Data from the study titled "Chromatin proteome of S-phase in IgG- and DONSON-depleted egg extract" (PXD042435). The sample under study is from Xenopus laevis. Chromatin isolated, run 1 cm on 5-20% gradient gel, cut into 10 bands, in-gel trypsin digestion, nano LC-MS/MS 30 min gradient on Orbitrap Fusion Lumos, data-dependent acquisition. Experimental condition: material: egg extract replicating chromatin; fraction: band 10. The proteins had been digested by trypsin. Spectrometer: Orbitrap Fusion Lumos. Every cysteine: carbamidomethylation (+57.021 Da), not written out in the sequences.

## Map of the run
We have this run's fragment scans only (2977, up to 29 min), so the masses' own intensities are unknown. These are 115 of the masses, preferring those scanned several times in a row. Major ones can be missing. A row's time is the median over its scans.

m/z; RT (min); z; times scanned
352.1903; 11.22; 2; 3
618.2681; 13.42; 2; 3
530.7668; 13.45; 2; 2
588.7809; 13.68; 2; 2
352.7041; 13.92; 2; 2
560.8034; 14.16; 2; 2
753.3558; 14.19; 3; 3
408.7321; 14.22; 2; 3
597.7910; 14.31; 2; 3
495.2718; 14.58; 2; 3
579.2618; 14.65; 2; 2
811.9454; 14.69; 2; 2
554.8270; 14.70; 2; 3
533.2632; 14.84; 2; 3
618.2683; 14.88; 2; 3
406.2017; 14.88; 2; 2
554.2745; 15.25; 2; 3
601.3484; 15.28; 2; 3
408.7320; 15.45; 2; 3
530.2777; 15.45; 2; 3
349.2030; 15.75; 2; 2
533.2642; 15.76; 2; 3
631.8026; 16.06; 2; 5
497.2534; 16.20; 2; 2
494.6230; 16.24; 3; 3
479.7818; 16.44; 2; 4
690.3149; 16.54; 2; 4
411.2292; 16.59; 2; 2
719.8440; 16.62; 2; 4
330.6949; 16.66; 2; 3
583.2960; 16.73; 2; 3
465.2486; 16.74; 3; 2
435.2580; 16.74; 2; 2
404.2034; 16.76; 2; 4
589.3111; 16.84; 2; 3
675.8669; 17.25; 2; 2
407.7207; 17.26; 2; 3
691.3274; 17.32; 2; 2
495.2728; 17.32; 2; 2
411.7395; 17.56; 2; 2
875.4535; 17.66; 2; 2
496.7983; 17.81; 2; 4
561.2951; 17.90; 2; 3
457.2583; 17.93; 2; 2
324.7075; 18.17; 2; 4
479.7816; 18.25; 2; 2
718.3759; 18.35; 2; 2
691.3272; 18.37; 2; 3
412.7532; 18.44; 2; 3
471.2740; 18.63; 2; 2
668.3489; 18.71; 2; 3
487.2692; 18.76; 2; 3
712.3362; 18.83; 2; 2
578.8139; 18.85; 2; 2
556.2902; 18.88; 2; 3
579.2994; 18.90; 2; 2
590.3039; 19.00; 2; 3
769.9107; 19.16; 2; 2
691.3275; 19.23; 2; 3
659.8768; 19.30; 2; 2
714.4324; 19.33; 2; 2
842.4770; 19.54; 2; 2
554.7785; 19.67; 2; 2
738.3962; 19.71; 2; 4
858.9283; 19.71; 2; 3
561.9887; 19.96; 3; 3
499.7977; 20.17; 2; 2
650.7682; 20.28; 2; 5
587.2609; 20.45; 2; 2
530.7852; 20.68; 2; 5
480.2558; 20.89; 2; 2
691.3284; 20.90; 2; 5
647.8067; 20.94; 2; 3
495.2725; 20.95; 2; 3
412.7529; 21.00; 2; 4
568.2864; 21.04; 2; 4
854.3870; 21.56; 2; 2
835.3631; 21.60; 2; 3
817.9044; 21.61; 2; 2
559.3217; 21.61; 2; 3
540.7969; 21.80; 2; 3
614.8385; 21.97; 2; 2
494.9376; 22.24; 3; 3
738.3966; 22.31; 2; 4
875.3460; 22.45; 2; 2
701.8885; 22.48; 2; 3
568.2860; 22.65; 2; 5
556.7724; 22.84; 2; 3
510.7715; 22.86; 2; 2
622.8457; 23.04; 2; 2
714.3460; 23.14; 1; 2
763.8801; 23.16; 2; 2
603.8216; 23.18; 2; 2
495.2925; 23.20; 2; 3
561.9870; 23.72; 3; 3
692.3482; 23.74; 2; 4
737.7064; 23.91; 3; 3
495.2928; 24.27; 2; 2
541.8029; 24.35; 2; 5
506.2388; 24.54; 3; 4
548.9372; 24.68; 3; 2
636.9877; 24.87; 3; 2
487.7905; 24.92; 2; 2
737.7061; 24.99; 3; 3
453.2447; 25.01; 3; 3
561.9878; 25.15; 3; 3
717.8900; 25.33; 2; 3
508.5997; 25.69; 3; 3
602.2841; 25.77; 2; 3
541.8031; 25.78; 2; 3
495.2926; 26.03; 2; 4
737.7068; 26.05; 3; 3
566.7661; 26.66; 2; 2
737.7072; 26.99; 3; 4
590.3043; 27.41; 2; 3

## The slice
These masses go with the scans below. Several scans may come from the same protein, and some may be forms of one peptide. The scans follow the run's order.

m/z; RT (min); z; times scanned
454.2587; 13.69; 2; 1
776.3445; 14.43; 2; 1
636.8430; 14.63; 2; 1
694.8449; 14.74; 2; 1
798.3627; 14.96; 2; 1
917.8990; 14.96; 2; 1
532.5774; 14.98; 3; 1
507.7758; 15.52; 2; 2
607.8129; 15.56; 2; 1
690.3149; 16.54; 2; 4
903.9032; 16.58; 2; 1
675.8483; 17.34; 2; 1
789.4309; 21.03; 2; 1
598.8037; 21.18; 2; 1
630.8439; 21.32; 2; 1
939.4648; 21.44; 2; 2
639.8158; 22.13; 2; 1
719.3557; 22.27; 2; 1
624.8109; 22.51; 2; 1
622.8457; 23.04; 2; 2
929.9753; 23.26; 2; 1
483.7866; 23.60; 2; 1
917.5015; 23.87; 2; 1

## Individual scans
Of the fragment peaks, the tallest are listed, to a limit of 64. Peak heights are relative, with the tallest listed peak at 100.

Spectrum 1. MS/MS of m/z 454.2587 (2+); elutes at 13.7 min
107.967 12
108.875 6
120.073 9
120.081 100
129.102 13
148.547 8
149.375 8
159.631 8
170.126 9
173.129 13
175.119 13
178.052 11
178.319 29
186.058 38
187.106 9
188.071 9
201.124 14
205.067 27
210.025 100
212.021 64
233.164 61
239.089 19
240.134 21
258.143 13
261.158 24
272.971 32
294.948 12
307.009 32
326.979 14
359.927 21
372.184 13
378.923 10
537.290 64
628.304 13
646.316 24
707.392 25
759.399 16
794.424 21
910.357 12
Possible peptides:
  LSGLPQHR, almost certain
Protein: L-lactate dehydrogenase C chain (ldhc, P42121) (or a close relative)
Assigned peaks: 173.13: a2, 175.12: y1, 201.12: b2, 240.13: b3-H2O, 258.14: b3, 537.29: y4, 707.39: y6, 794.42: y7

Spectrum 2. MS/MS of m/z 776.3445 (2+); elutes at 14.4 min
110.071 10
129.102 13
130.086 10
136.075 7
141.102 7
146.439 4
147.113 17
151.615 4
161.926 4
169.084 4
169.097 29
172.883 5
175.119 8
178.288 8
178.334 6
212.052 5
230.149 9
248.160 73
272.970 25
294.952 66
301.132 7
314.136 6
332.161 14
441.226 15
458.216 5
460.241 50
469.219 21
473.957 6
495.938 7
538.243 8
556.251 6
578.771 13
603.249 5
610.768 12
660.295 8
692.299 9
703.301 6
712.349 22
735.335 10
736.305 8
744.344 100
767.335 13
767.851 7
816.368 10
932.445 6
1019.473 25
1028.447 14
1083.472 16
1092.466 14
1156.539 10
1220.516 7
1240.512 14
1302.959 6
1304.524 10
Possible peptides:
  PAYHSM(ox)LM(ox)EPDTK, almost certain
Protein: Actin-related protein 2/3 complex subunit 3-A (arpc3-a, A1DPK7)
Assigned peaks: 110.07: immonium H, 129.10: y1-H2O, 130.09: y1-NH3, 136.08: immonium Y, 141.10: a2, 147.11: y1, 169.10: b2, 230.15: y2-H2O, 248.16: y2, 314.14: int(PDT), 332.16: b3, 441.23: a4, 460.24: y4, 469.22: b4, 538.24: b5-H2O, 556.25: b5, 578.77: y10-CH4SO 2+, 610.77: y10 2+, 692.30: y11 2+, 744.34: prec-CH4SO 2+, 767.34: prec-H2O 2+, 816.37: b7, 932.45: y8-CH4SO, 1019.47: y9-CH4SO, 1028.45: b9-CH4SO, 1083.47: y9, 1220.52: y10, 1304.52: b11

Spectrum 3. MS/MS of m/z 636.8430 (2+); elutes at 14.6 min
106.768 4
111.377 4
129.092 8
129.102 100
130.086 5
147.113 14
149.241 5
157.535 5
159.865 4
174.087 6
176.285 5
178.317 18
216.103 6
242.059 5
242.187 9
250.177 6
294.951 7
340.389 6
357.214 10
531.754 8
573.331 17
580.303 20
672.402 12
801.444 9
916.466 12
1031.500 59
Possible peptides:
  LKDDEVGQLQK, almost certain
Protein: L-lactate dehydrogenase C chain (ldhc, P42121) (or a close relative)
Assigned peaks: 129.10: y1-H2O, 130.09: y1-NH3, 147.11: y1, 242.19: b2, 357.21: b3, 573.33: y5, 580.30: y10 2+, 672.40: y6, 801.44: y7, 916.47: y8, 1031.50: y9

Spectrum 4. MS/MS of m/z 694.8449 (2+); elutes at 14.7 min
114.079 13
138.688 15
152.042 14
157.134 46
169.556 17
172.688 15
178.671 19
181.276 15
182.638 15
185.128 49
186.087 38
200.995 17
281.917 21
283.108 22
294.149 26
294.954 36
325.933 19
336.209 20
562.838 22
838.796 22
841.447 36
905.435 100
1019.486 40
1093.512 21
Possible peptides:
  ALGQNPTNAEVM(ox)K, highly likely
Protein: LOC100037107 protein (myl4.S, A2BD71)
Assigned peaks: 157.13: a2, 185.13: b2, 294.15: y2, 841.45: y8-CH4SO, 905.44: y8, 1019.49: y9

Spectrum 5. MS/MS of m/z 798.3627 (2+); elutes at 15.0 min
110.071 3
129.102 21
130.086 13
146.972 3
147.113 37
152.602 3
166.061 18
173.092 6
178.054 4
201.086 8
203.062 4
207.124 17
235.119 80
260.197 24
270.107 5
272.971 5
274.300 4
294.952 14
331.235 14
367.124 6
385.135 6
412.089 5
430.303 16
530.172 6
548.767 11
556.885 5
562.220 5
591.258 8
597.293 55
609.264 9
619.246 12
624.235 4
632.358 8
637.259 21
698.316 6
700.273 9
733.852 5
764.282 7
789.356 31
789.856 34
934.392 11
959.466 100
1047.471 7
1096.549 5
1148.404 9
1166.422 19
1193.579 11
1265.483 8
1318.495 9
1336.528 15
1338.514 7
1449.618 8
Possible peptides:
  EASDPHPDDSDVALK, almost certain
Protein: F-actin-capping protein subunit alpha-1 (capza1, P25229)
Assigned peaks: 110.07: immonium H, 129.10: y1-H2O, 130.09: y1-NH3, 147.11: y1, 173.09: a2, 201.09: b2, 207.12: int(PH-CO), 235.12: int(PH), 260.20: y2, 270.11: b3-H2O, 331.24: y3, 385.14: b4-H2O, 430.30: y4, 530.17: int(PDDSD), 548.77: y10 2+, 597.29: y11 2+, 609.26: a6, 619.25: b6-H2O, 624.24: b12-H2O 2+, 632.36: y6, 637.26: b6, 698.32: y13 2+, 789.36: prec-H2O 2+, 789.86: prec-NH3 2+, 959.47: y9, 1148.40: b11-H2O, 1166.42: b11, 1193.58: y11, 1265.48: b12, 1336.53: b13, 1449.62: b14

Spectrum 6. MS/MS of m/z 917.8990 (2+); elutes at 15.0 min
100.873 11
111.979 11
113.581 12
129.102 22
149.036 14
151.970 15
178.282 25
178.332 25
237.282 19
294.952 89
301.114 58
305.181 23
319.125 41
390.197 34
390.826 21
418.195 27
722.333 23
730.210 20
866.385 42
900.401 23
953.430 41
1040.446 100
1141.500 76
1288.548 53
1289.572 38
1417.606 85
Possible peptides:
  SSSGVEFTSSGSSNTDTGK, almost certain
Protein: Non-selective voltage-gated ion channel VDAC3 (vdac3.L, A0A8J0URE2)
Assigned peaks: 129.10: y1-H2O, 301.11: b4-H2O, 305.18: y3, 319.13: b4, 390.20: a5, 418.20: b5, 722.33: y7, 866.39: y9, 953.43: y10, 1040.45: y11, 1141.50: y12, 1288.55: y13, 1417.61: y14

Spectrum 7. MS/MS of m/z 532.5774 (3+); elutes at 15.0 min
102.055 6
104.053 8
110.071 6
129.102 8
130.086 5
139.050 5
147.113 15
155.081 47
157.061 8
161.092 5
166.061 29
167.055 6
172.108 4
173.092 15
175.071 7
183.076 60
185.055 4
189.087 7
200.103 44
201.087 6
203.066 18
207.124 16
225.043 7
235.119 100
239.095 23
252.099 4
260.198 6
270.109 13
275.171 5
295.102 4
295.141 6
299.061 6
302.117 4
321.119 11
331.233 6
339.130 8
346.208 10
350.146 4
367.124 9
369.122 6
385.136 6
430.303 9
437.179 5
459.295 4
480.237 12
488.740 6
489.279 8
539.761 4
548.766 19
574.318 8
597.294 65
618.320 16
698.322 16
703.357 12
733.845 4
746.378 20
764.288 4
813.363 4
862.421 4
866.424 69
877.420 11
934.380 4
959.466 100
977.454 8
The same neutral mass as scan 5, at another charge and at about the same time. Recurring here: scan 5's y1, y2, y3, y4, y9, y10 2+, y11 2+ and y13 2+.
Possible peptides:
  EASDPHPDDSDVALK, almost certain
Protein: F-actin-capping protein subunit alpha-1 (capza1, P25229)
Assigned peaks: 102.06: a1, 110.07: immonium H, 129.10: y1-H2O, 130.09: y1-NH3, 147.11: y1, 173.09: a2, 183.08: b2-H2O, 201.09: b2, 260.20: y2, 270.11: b3-H2O, 331.23: y3, 350.15: int(DPH), 385.14: b4-H2O, 430.30: y4, 437.18: int(SDPH), 480.24: y9 2+, 539.76: y10-H2O 2+, 548.77: y10 2+, 597.29: y11 2+, 698.32: y13 2+, 733.85: y14 2+, 862.42: y8, 959.47: y9
Another precursor seems to contribute: AQYEDIAQK (2+, m/z 533.26): 200.10: b2, 275.17: y2, 346.21: y3, 459.30: y4, 574.32: y5, 703.36: y6, 866.42: y7

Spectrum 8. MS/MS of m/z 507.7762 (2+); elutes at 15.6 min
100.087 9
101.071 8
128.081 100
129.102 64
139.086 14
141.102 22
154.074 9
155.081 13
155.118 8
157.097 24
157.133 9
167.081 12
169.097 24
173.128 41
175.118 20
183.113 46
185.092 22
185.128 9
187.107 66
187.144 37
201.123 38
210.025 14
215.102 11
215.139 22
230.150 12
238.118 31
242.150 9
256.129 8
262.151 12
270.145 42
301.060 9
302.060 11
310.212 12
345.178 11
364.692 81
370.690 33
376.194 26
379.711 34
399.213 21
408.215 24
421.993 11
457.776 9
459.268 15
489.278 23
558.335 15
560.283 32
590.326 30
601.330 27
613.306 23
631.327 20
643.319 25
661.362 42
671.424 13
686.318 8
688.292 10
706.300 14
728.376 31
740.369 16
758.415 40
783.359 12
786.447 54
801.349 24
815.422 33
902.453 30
Possible peptides: unknown

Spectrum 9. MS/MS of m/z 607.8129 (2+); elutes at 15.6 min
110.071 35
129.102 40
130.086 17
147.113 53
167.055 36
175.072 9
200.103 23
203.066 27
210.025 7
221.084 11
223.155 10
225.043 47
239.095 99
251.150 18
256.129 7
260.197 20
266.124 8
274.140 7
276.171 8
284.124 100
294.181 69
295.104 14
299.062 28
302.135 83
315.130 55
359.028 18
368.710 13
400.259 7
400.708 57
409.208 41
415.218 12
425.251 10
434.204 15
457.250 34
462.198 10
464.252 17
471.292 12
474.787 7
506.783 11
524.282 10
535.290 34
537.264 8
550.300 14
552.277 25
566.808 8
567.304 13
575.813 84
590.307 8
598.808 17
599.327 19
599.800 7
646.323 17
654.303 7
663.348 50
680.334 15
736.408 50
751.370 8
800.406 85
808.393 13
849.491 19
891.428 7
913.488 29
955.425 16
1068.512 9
Possible peptides:
  DSVIHQAGM(ox)LK, almost certain
Protein: Actin-related protein 2/3 complex subunit 2-B (arpc2-b, Q6IRB1) (or a close relative)
Assigned peaks: 110.07: immonium H, 129.10: y1-H2O, 130.09: y1-NH3, 147.11: y1, 175.07: a2, 200.10: int(QA), 203.07: b2, 223.16: int(IH-CO), 251.15: int(IH), 260.20: y2, 266.12: int(HQ), 274.14: a3, 284.12: b3-H2O, 302.14: b3, 368.71: y7-CH4SO 2+, 400.71: y7 2+, 415.22: b4, 425.25: y8-CH4SO 2+, 457.25: y8 2+, 464.25: y4, 471.29: y5-CH4SO, 474.79: y9-CH4SO 2+, 506.78: y9 2+, 524.28: a5, 535.29: y5, 550.30: y10 2+, 552.28: b5, 575.81: prec-CH4SO 2+, 598.81: prec-H2O 2+, 646.32: y6-NH3, 663.35: y6, 680.33: b6, 736.41: y7-CH4SO, 751.37: b7, 800.41: y7, 808.39: b8, 849.49: y8-CH4SO, 891.43: b9-CH4SO, 913.49: y8, 955.43: b9, 1068.51: b10

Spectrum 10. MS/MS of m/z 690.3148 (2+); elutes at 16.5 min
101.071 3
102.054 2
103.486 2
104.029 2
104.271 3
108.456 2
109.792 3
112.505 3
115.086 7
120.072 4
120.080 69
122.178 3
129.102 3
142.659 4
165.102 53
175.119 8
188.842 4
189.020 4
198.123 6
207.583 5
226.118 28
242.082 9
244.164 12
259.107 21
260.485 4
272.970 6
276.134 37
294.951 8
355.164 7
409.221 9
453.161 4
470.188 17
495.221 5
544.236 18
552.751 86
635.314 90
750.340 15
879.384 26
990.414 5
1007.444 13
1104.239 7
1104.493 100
Possible peptides:
  FQPQEDPEYAR, almost certain
Protein: Developmental pluripotency associated 2 L homeolog isoform X1 (dppa2.L, A0A8J0U3V4)
Assigned peaks: 101.07: immonium Q, 102.05: immonium E, 120.08: immonium F, 175.12: y1, 198.12: int(QP-CO), 226.12: int(QP), 259.11: b2-NH3, 276.13: b2, 355.16: int(PQE), 409.22: y3, 470.19: int(PQED), 495.22: y8-H2O 2+, 544.24: y9-NH3 2+, 552.75: y9 2+, 635.31: y5, 750.34: y6, 879.38: y7, 990.41: y8-NH3, 1007.44: y8, 1104.49: y9

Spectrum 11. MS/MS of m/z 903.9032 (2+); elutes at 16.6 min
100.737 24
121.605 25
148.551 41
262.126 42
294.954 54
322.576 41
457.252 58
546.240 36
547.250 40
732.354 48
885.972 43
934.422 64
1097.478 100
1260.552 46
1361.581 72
Possible peptides:
  GQM(ox)LTYYSDSSTPQGR, highly likely
Protein: Uroplakin 1A L homeolog isoform X1 (upk1a.L, A0A1L8FPJ0)
Assigned peaks: 457.25: y4, 547.25: b5, 732.35: y7, 934.42: y9, 1097.48: y10, 1260.55: y11, 1361.58: y12

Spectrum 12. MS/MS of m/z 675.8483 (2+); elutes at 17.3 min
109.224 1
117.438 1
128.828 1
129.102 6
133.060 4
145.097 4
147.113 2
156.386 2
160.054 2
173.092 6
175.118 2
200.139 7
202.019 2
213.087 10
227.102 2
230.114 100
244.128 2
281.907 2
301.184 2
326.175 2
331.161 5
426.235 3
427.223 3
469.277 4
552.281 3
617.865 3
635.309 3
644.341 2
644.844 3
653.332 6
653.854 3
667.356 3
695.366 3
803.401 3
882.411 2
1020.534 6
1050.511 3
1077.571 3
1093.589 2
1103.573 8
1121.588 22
Possible peptides:
  AKTPAPEPDLTPN, almost certain
Protein: Developmental pluripotency associated 2 L homeolog isoform X1 (dppa2.L, A0A8J0U3V4)
Assigned peaks: 133.06: y1, 200.14: b2, 213.09: y2-NH3, 227.10: int(PE), 230.11: y2, 301.18: b3, 331.16: y3, 426.24: y4-H2O, 427.22: y4-NH3, 469.28: b5, 695.37: b7, 1020.53: b10, 1050.51: y10, 1093.59: a11, 1103.57: b11-H2O, 1121.59: b11

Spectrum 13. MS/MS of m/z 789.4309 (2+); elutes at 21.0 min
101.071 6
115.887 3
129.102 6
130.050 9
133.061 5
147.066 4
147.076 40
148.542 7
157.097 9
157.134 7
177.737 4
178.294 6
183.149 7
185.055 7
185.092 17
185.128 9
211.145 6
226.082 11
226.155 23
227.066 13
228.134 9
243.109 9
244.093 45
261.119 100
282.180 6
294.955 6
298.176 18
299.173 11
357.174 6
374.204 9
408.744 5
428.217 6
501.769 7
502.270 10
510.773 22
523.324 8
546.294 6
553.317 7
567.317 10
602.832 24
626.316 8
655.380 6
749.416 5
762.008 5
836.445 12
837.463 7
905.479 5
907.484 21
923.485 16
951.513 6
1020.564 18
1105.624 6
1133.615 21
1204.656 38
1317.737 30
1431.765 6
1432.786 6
Possible peptides:
  SPLPKPESSPIAINQ, almost certain
Protein: Developmental pluripotency associated 2 L homeolog isoform X1 (dppa2.L, A0A8J0U3V4)
Assigned peaks: 101.07: immonium Q, 130.05: y1-NH3, 147.08: y1, 157.10: a2, 157.13: int(IA-CO), 183.15: int(PL-CO), 185.09: b2, 185.13: int(IA), 211.15: int(PL), 226.16: int(PK), 228.13: int(IN), 243.11: y2-H2O, 244.09: y2-NH3, 261.12: y2, 282.18: int(PIA), 298.18: b3, 299.17: int(AIN), 357.17: y3-NH3, 374.20: y3, 428.22: y4-NH3, 501.77: b10-H2O 2+, 510.77: b10 2+, 523.32: b5, 567.32: b11 2+, 602.83: b12 2+, 626.32: int(PKPESS), 655.38: y6, 749.42: b7, 836.45: b8, 905.48: b9-H2O, 923.49: b9, 1105.62: a11, 1133.62: b11, 1204.66: b12, 1317.74: b13, 1431.77: b14

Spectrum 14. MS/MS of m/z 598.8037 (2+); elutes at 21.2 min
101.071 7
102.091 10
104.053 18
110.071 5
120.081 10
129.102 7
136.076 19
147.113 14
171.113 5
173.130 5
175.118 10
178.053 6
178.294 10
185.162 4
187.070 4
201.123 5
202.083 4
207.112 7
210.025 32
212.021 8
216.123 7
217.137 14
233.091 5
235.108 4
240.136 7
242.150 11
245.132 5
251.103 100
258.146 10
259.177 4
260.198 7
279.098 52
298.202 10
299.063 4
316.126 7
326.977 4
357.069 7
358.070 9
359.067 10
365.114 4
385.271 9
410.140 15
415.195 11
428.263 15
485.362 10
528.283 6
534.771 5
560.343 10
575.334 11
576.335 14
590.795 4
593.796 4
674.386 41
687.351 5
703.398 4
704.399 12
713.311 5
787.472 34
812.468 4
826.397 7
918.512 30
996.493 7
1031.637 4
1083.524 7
Possible peptides:
  DYMINSNVIK, almost certain
Protein: Uroplakin 1A L homeolog isoform X1 (upk1a.L, A0A1L8FPJ0)
Assigned peaks: 104.05: immonium M, 129.10: y1-H2O, 136.08: immonium Y, 147.11: y1, 202.08: int(NS), 217.14: int(MI-CO), 245.13: int(MI), 251.10: a2, 260.20: y2, 279.10: b2, 316.13: int(NSN), 410.14: b3, 415.20: int(NSNV), 560.34: y5, 674.39: y6, 787.47: y7, 918.51: y8

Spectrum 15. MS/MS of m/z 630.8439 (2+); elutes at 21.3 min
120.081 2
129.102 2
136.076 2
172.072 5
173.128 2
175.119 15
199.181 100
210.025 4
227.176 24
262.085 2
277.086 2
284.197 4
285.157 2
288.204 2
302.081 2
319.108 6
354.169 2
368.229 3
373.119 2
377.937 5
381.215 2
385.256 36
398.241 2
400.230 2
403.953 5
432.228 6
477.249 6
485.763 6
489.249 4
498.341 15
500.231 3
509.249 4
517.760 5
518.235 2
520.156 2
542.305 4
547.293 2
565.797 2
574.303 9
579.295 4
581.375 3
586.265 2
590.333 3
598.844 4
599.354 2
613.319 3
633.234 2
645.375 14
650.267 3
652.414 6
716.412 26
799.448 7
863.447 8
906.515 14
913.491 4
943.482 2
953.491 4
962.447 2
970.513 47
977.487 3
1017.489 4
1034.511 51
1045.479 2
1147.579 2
Possible peptides:
  LIGNM(ox)AM(ox)LPIR, almost certain
Protein: Actin-related protein 2/3 complex subunit 3-A (arpc3-a, A1DPK7) (or a close relative)
Assigned peaks: 172.07: int(GN), 175.12: y1, 199.18: a2, 227.18: b2, 262.09: int(NM(ox)), 284.20: b3, 285.16: int(IGN), 288.20: y2, 319.11: int(GNM(ox)), 368.23: y3-NH3, 381.22: b4-NH3, 385.26: y3, 398.24: b4, 400.23: y7-CH4SO 2+, 432.23: y7 2+, 485.76: y9-CH4SO 2+, 489.25: y8 2+, 498.34: y4, 509.25: y9-NH3 2+, 517.76: y9 2+, 542.31: y10-CH4SO 2+, 574.30: y10 2+, 581.38: y5-CH4SO, 598.84: prec-CH4SO 2+, 645.38: y5, 652.41: y6-CH4SO, 716.41: y6, 799.45: y7-CH4SO, 863.45: y7, 913.49: y8-CH4SO, 970.51: y9-CH4SO, 977.49: y8, 1017.49: y9-NH3, 1034.51: y9

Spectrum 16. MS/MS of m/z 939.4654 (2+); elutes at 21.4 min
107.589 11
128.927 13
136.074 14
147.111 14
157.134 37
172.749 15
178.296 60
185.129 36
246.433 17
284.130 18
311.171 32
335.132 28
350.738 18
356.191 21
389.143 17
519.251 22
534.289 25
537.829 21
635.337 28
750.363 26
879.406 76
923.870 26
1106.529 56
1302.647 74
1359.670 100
Possible peptides:
  ALGNYGPVNIEDTTGSAAK, almost certain
Protein: Elongation factor 1-beta (XELAEV_18044959mg, A0A974BZV8)
Assigned peaks: 136.07: immonium Y, 147.11: y1, 157.13: a2, 185.13: b2, 311.17: int(PVN), 335.13: int(GNY), 356.19: b4, 519.25: b5, 534.29: y6, 635.34: y7, 750.36: y8, 879.41: y9, 1106.53: y11, 1302.65: y13, 1359.67: y14

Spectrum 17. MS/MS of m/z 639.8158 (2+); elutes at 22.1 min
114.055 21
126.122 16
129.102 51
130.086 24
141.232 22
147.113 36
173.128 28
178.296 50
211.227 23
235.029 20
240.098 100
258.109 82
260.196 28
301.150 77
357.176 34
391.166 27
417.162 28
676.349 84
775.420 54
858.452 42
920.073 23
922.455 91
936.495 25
Possible peptides:
  (ac)-ASGVM(ox)VSDDVIK, almost certain
Protein: Cofilin-1-A (cfl1-a, P45695)
Assigned peaks: 114.06: b1, 129.10: y1-H2O, 130.09: y1-NH3, 147.11: y1, 240.10: b3-H2O, 258.11: b3, 260.20: y2, 357.18: b4, 391.17: int(SGVM(ox)), 417.16: int(VSDD), 676.35: y6, 775.42: y7, 858.45: y8-CH4SO, 922.46: y8

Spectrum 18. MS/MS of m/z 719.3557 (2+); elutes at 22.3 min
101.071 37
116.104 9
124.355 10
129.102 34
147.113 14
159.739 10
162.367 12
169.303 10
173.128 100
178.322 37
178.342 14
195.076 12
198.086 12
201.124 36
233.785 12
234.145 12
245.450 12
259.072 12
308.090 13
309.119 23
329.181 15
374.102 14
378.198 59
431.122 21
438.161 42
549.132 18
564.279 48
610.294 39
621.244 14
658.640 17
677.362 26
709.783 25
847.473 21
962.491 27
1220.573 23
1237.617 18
Possible peptides:
  SIQM(ox)DGLLWGSSK, almost certain
Protein: Elongation factor 1-beta (XELAEV_18044959mg, A0A974BZV8)
Assigned peaks: 101.07: immonium Q, 129.10: y1-H2O, 147.11: y1, 173.13: a2, 201.12: b2, 234.15: y2, 329.18: b3, 378.20: y4, 564.28: y5, 610.29: y11-H2O 2+, 677.36: y6, 847.47: y8, 962.49: y9, 1220.57: y11-NH3

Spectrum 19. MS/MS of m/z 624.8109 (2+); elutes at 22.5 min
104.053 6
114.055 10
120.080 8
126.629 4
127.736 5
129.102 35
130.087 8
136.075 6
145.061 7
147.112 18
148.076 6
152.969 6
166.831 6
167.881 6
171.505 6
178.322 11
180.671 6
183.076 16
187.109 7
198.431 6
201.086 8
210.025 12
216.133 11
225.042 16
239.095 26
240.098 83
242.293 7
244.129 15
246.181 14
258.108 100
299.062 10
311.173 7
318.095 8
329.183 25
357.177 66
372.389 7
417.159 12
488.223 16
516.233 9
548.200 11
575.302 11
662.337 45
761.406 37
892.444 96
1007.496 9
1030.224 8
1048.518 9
Possible peptides:
  (ac)-ASGVMVSDDVVK, almost certain
Protein: Cofilin-1-B (cfl1-b, P45593)
Assigned peaks: 104.05: immonium M, 114.06: b1, 129.10: y1-H2O, 130.09: y1-NH3, 145.06: int(SG), 147.11: y1, 183.08: b2-H2O, 187.11: int(VS), 201.09: b2, 240.10: b3-H2O, 244.13: int(SGV), 246.18: y2, 258.11: b3, 318.10: int(SDD), 329.18: a4, 357.18: b4, 417.16: int(VSDD), 488.22: b5, 575.30: y5, 662.34: y6, 761.41: y7, 892.44: y8

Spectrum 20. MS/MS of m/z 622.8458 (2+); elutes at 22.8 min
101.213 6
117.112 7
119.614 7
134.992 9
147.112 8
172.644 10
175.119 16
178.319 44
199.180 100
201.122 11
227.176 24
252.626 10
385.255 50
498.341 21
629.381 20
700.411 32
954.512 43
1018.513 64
Relative to scan 15, the neutral mass is about 16.00 Da lighter. Recurring here: that scan's b2, y1, y3 and y4. Moved by the same mass: scan 15's y5 to 629.38, y6 to 700.41, y9 to 1018.51.
Possible peptides:
  LIGNM(ox)AMLPIR, almost certain
Protein: Actin-related protein 2/3 complex subunit 3-A (arpc3-a, A1DPK7) (or a close relative)
Assigned peaks: 175.12: y1, 199.18: a2, 227.18: b2, 385.26: y3, 498.34: y4, 629.38: y5, 700.41: y6, 954.51: y9-CH4SO, 1018.51: y9

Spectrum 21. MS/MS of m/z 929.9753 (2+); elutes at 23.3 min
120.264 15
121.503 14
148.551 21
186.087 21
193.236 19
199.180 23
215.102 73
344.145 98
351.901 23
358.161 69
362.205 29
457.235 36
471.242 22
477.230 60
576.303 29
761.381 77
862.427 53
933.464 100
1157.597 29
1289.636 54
Possible peptides:
  VDELLDQLATGQVDSQK, almost certain
Protein: Developmental pluripotency associated 2 L homeolog isoform X1 (dppa2.L, A0A8J0U3V4)
Assigned peaks: 186.09: int(GQ), 215.10: b2, 344.15: b3, 358.16: int(DEL), 362.21: y3, 457.24: b4, 471.24: int(DELL), 477.23: y4, 576.30: y5, 761.38: y7, 862.43: y8, 933.46: y9, 1289.64: y12

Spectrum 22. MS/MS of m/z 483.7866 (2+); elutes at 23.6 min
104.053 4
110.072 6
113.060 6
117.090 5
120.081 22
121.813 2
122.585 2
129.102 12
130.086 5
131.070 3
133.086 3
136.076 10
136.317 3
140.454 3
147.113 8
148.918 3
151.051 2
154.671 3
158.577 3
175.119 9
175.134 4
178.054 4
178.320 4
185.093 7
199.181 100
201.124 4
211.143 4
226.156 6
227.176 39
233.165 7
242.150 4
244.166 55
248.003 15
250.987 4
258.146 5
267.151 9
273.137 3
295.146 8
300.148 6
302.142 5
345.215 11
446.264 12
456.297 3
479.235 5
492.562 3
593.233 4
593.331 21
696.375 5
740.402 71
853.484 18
Possible peptides:
  ILFFTTPK, almost certain
Protein: 26S proteasome non-ATPase regulatory subunit 8 (psmd8.L, A2RV94)
Assigned peaks: 120.08: immonium F, 129.10: y1-H2O, 130.09: y1-NH3, 147.11: y1, 199.18: a2, 226.16: y2-H2O, 227.18: b2, 244.17: y2, 267.15: int(FF-CO), 295.15: int(FF), 345.22: y3, 446.26: y4, 593.33: y5, 740.40: y6, 853.48: y7

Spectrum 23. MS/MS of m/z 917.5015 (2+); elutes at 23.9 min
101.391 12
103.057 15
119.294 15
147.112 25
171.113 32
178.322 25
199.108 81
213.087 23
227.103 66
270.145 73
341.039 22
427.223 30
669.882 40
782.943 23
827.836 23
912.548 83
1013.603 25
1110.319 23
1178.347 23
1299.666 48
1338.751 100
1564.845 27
Possible peptides:
  TPAPEPDLTPNSLQLLK, highly likely
Protein: Developmental pluripotency associated 2 L homeolog isoform X1 (dppa2.L, A0A8J0U3V4)
Assigned peaks: 147.11: y1, 171.11: a2, 199.11: b2, 213.09: int(PD), 227.10: int(PE), 270.15: b3, 669.88: y12 2+, 782.94: y14 2+, 912.55: y8, 1013.60: y9, 1338.75: y12, 1564.85: y14

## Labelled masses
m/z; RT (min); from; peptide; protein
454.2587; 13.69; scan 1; LSGLPQHR; ldhc (or a close relative)
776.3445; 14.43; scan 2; PAYHSM(ox)LM(ox)EPDTK; arpc3-a
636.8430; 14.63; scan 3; LKDDEVGQLQK; ldhc (or a close relative)
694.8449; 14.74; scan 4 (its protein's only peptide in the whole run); ALGQNPTNAEVM(ox)K; myl4.S (rests on one peptide)
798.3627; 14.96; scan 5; EASDPHPDDSDVALK; capza1
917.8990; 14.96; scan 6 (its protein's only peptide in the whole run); SSSGVEFTSSGSSNTDTGK; vdac3.L (rests on one peptide)
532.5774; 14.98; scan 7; EASDPHPDDSDVALK; capza1
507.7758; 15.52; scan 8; unknown; -
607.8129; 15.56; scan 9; DSVIHQAGM(ox)LK; arpc2-b (or a close relative)
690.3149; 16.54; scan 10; FQPQEDPEYAR; dppa2.L
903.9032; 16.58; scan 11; GQM(ox)LTYYSDSSTPQGR; upk1a.L
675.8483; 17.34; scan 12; AKTPAPEPDLTPN; dppa2.L
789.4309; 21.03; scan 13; SPLPKPESSPIAINQ; dppa2.L
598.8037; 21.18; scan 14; DYMINSNVIK; upk1a.L
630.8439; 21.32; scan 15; LIGNM(ox)AM(ox)LPIR; arpc3-a (or a close relative)
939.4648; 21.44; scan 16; ALGNYGPVNIEDTTGSAAK; Elongation factor 1-beta (A0A974BZV8)
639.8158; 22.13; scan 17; (ac)-ASGVM(ox)VSDDVIK; cfl1-a
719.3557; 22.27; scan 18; SIQM(ox)DGLLWGSSK; Elongation factor 1-beta (A0A974BZV8)
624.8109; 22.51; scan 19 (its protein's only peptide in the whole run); (ac)-ASGVMVSDDVVK; cfl1-b (rests on one peptide)
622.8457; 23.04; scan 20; LIGNM(ox)AMLPIR; arpc3-a (or a close relative)
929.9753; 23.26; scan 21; VDELLDQLATGQVDSQK; dppa2.L
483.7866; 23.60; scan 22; ILFFTTPK; psmd8.L
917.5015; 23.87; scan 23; TPAPEPDLTPNSLQLLK; dppa2.L

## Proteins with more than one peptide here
- Scans 1 and 3: 2 peptides of L-lactate dehydrogenase C chain (ldhc, P42121). These scans cover residues 151-158 and 309-319 of its 334 residues. Each could also come from a close relative.
- Scans 2, 15 and 20: 2 peptides of Actin-related protein 2/3 complex subunit 3-A (arpc3-a, A1DPK7). These scans cover residues 2-25 of its 178 residues. 1 of the peptides could also come from a close relative.
- Scans 10, 12, 13, 21 and 23: 5 peptides of Developmental pluripotency associated 2 L homeolog isoform X1 (dppa2.L, A0A8J0U3V4). These scans cover residues 29-47, 207-217, 219-235 and 247-261 of its 261 residues.
- Scans 11 and 14: 2 peptides of Uroplakin 1A L homeolog isoform X1 (upk1a.L, A0A1L8FPJ0). These scans cover residues 112-137 of its 252 residues.
- Scans 16 and 18: 2 peptides of Elongation factor 1-beta (XELAEV_18044959mg, A0A974BZV8). These scans cover residues 75-93 and 166-178 of its 227 residues.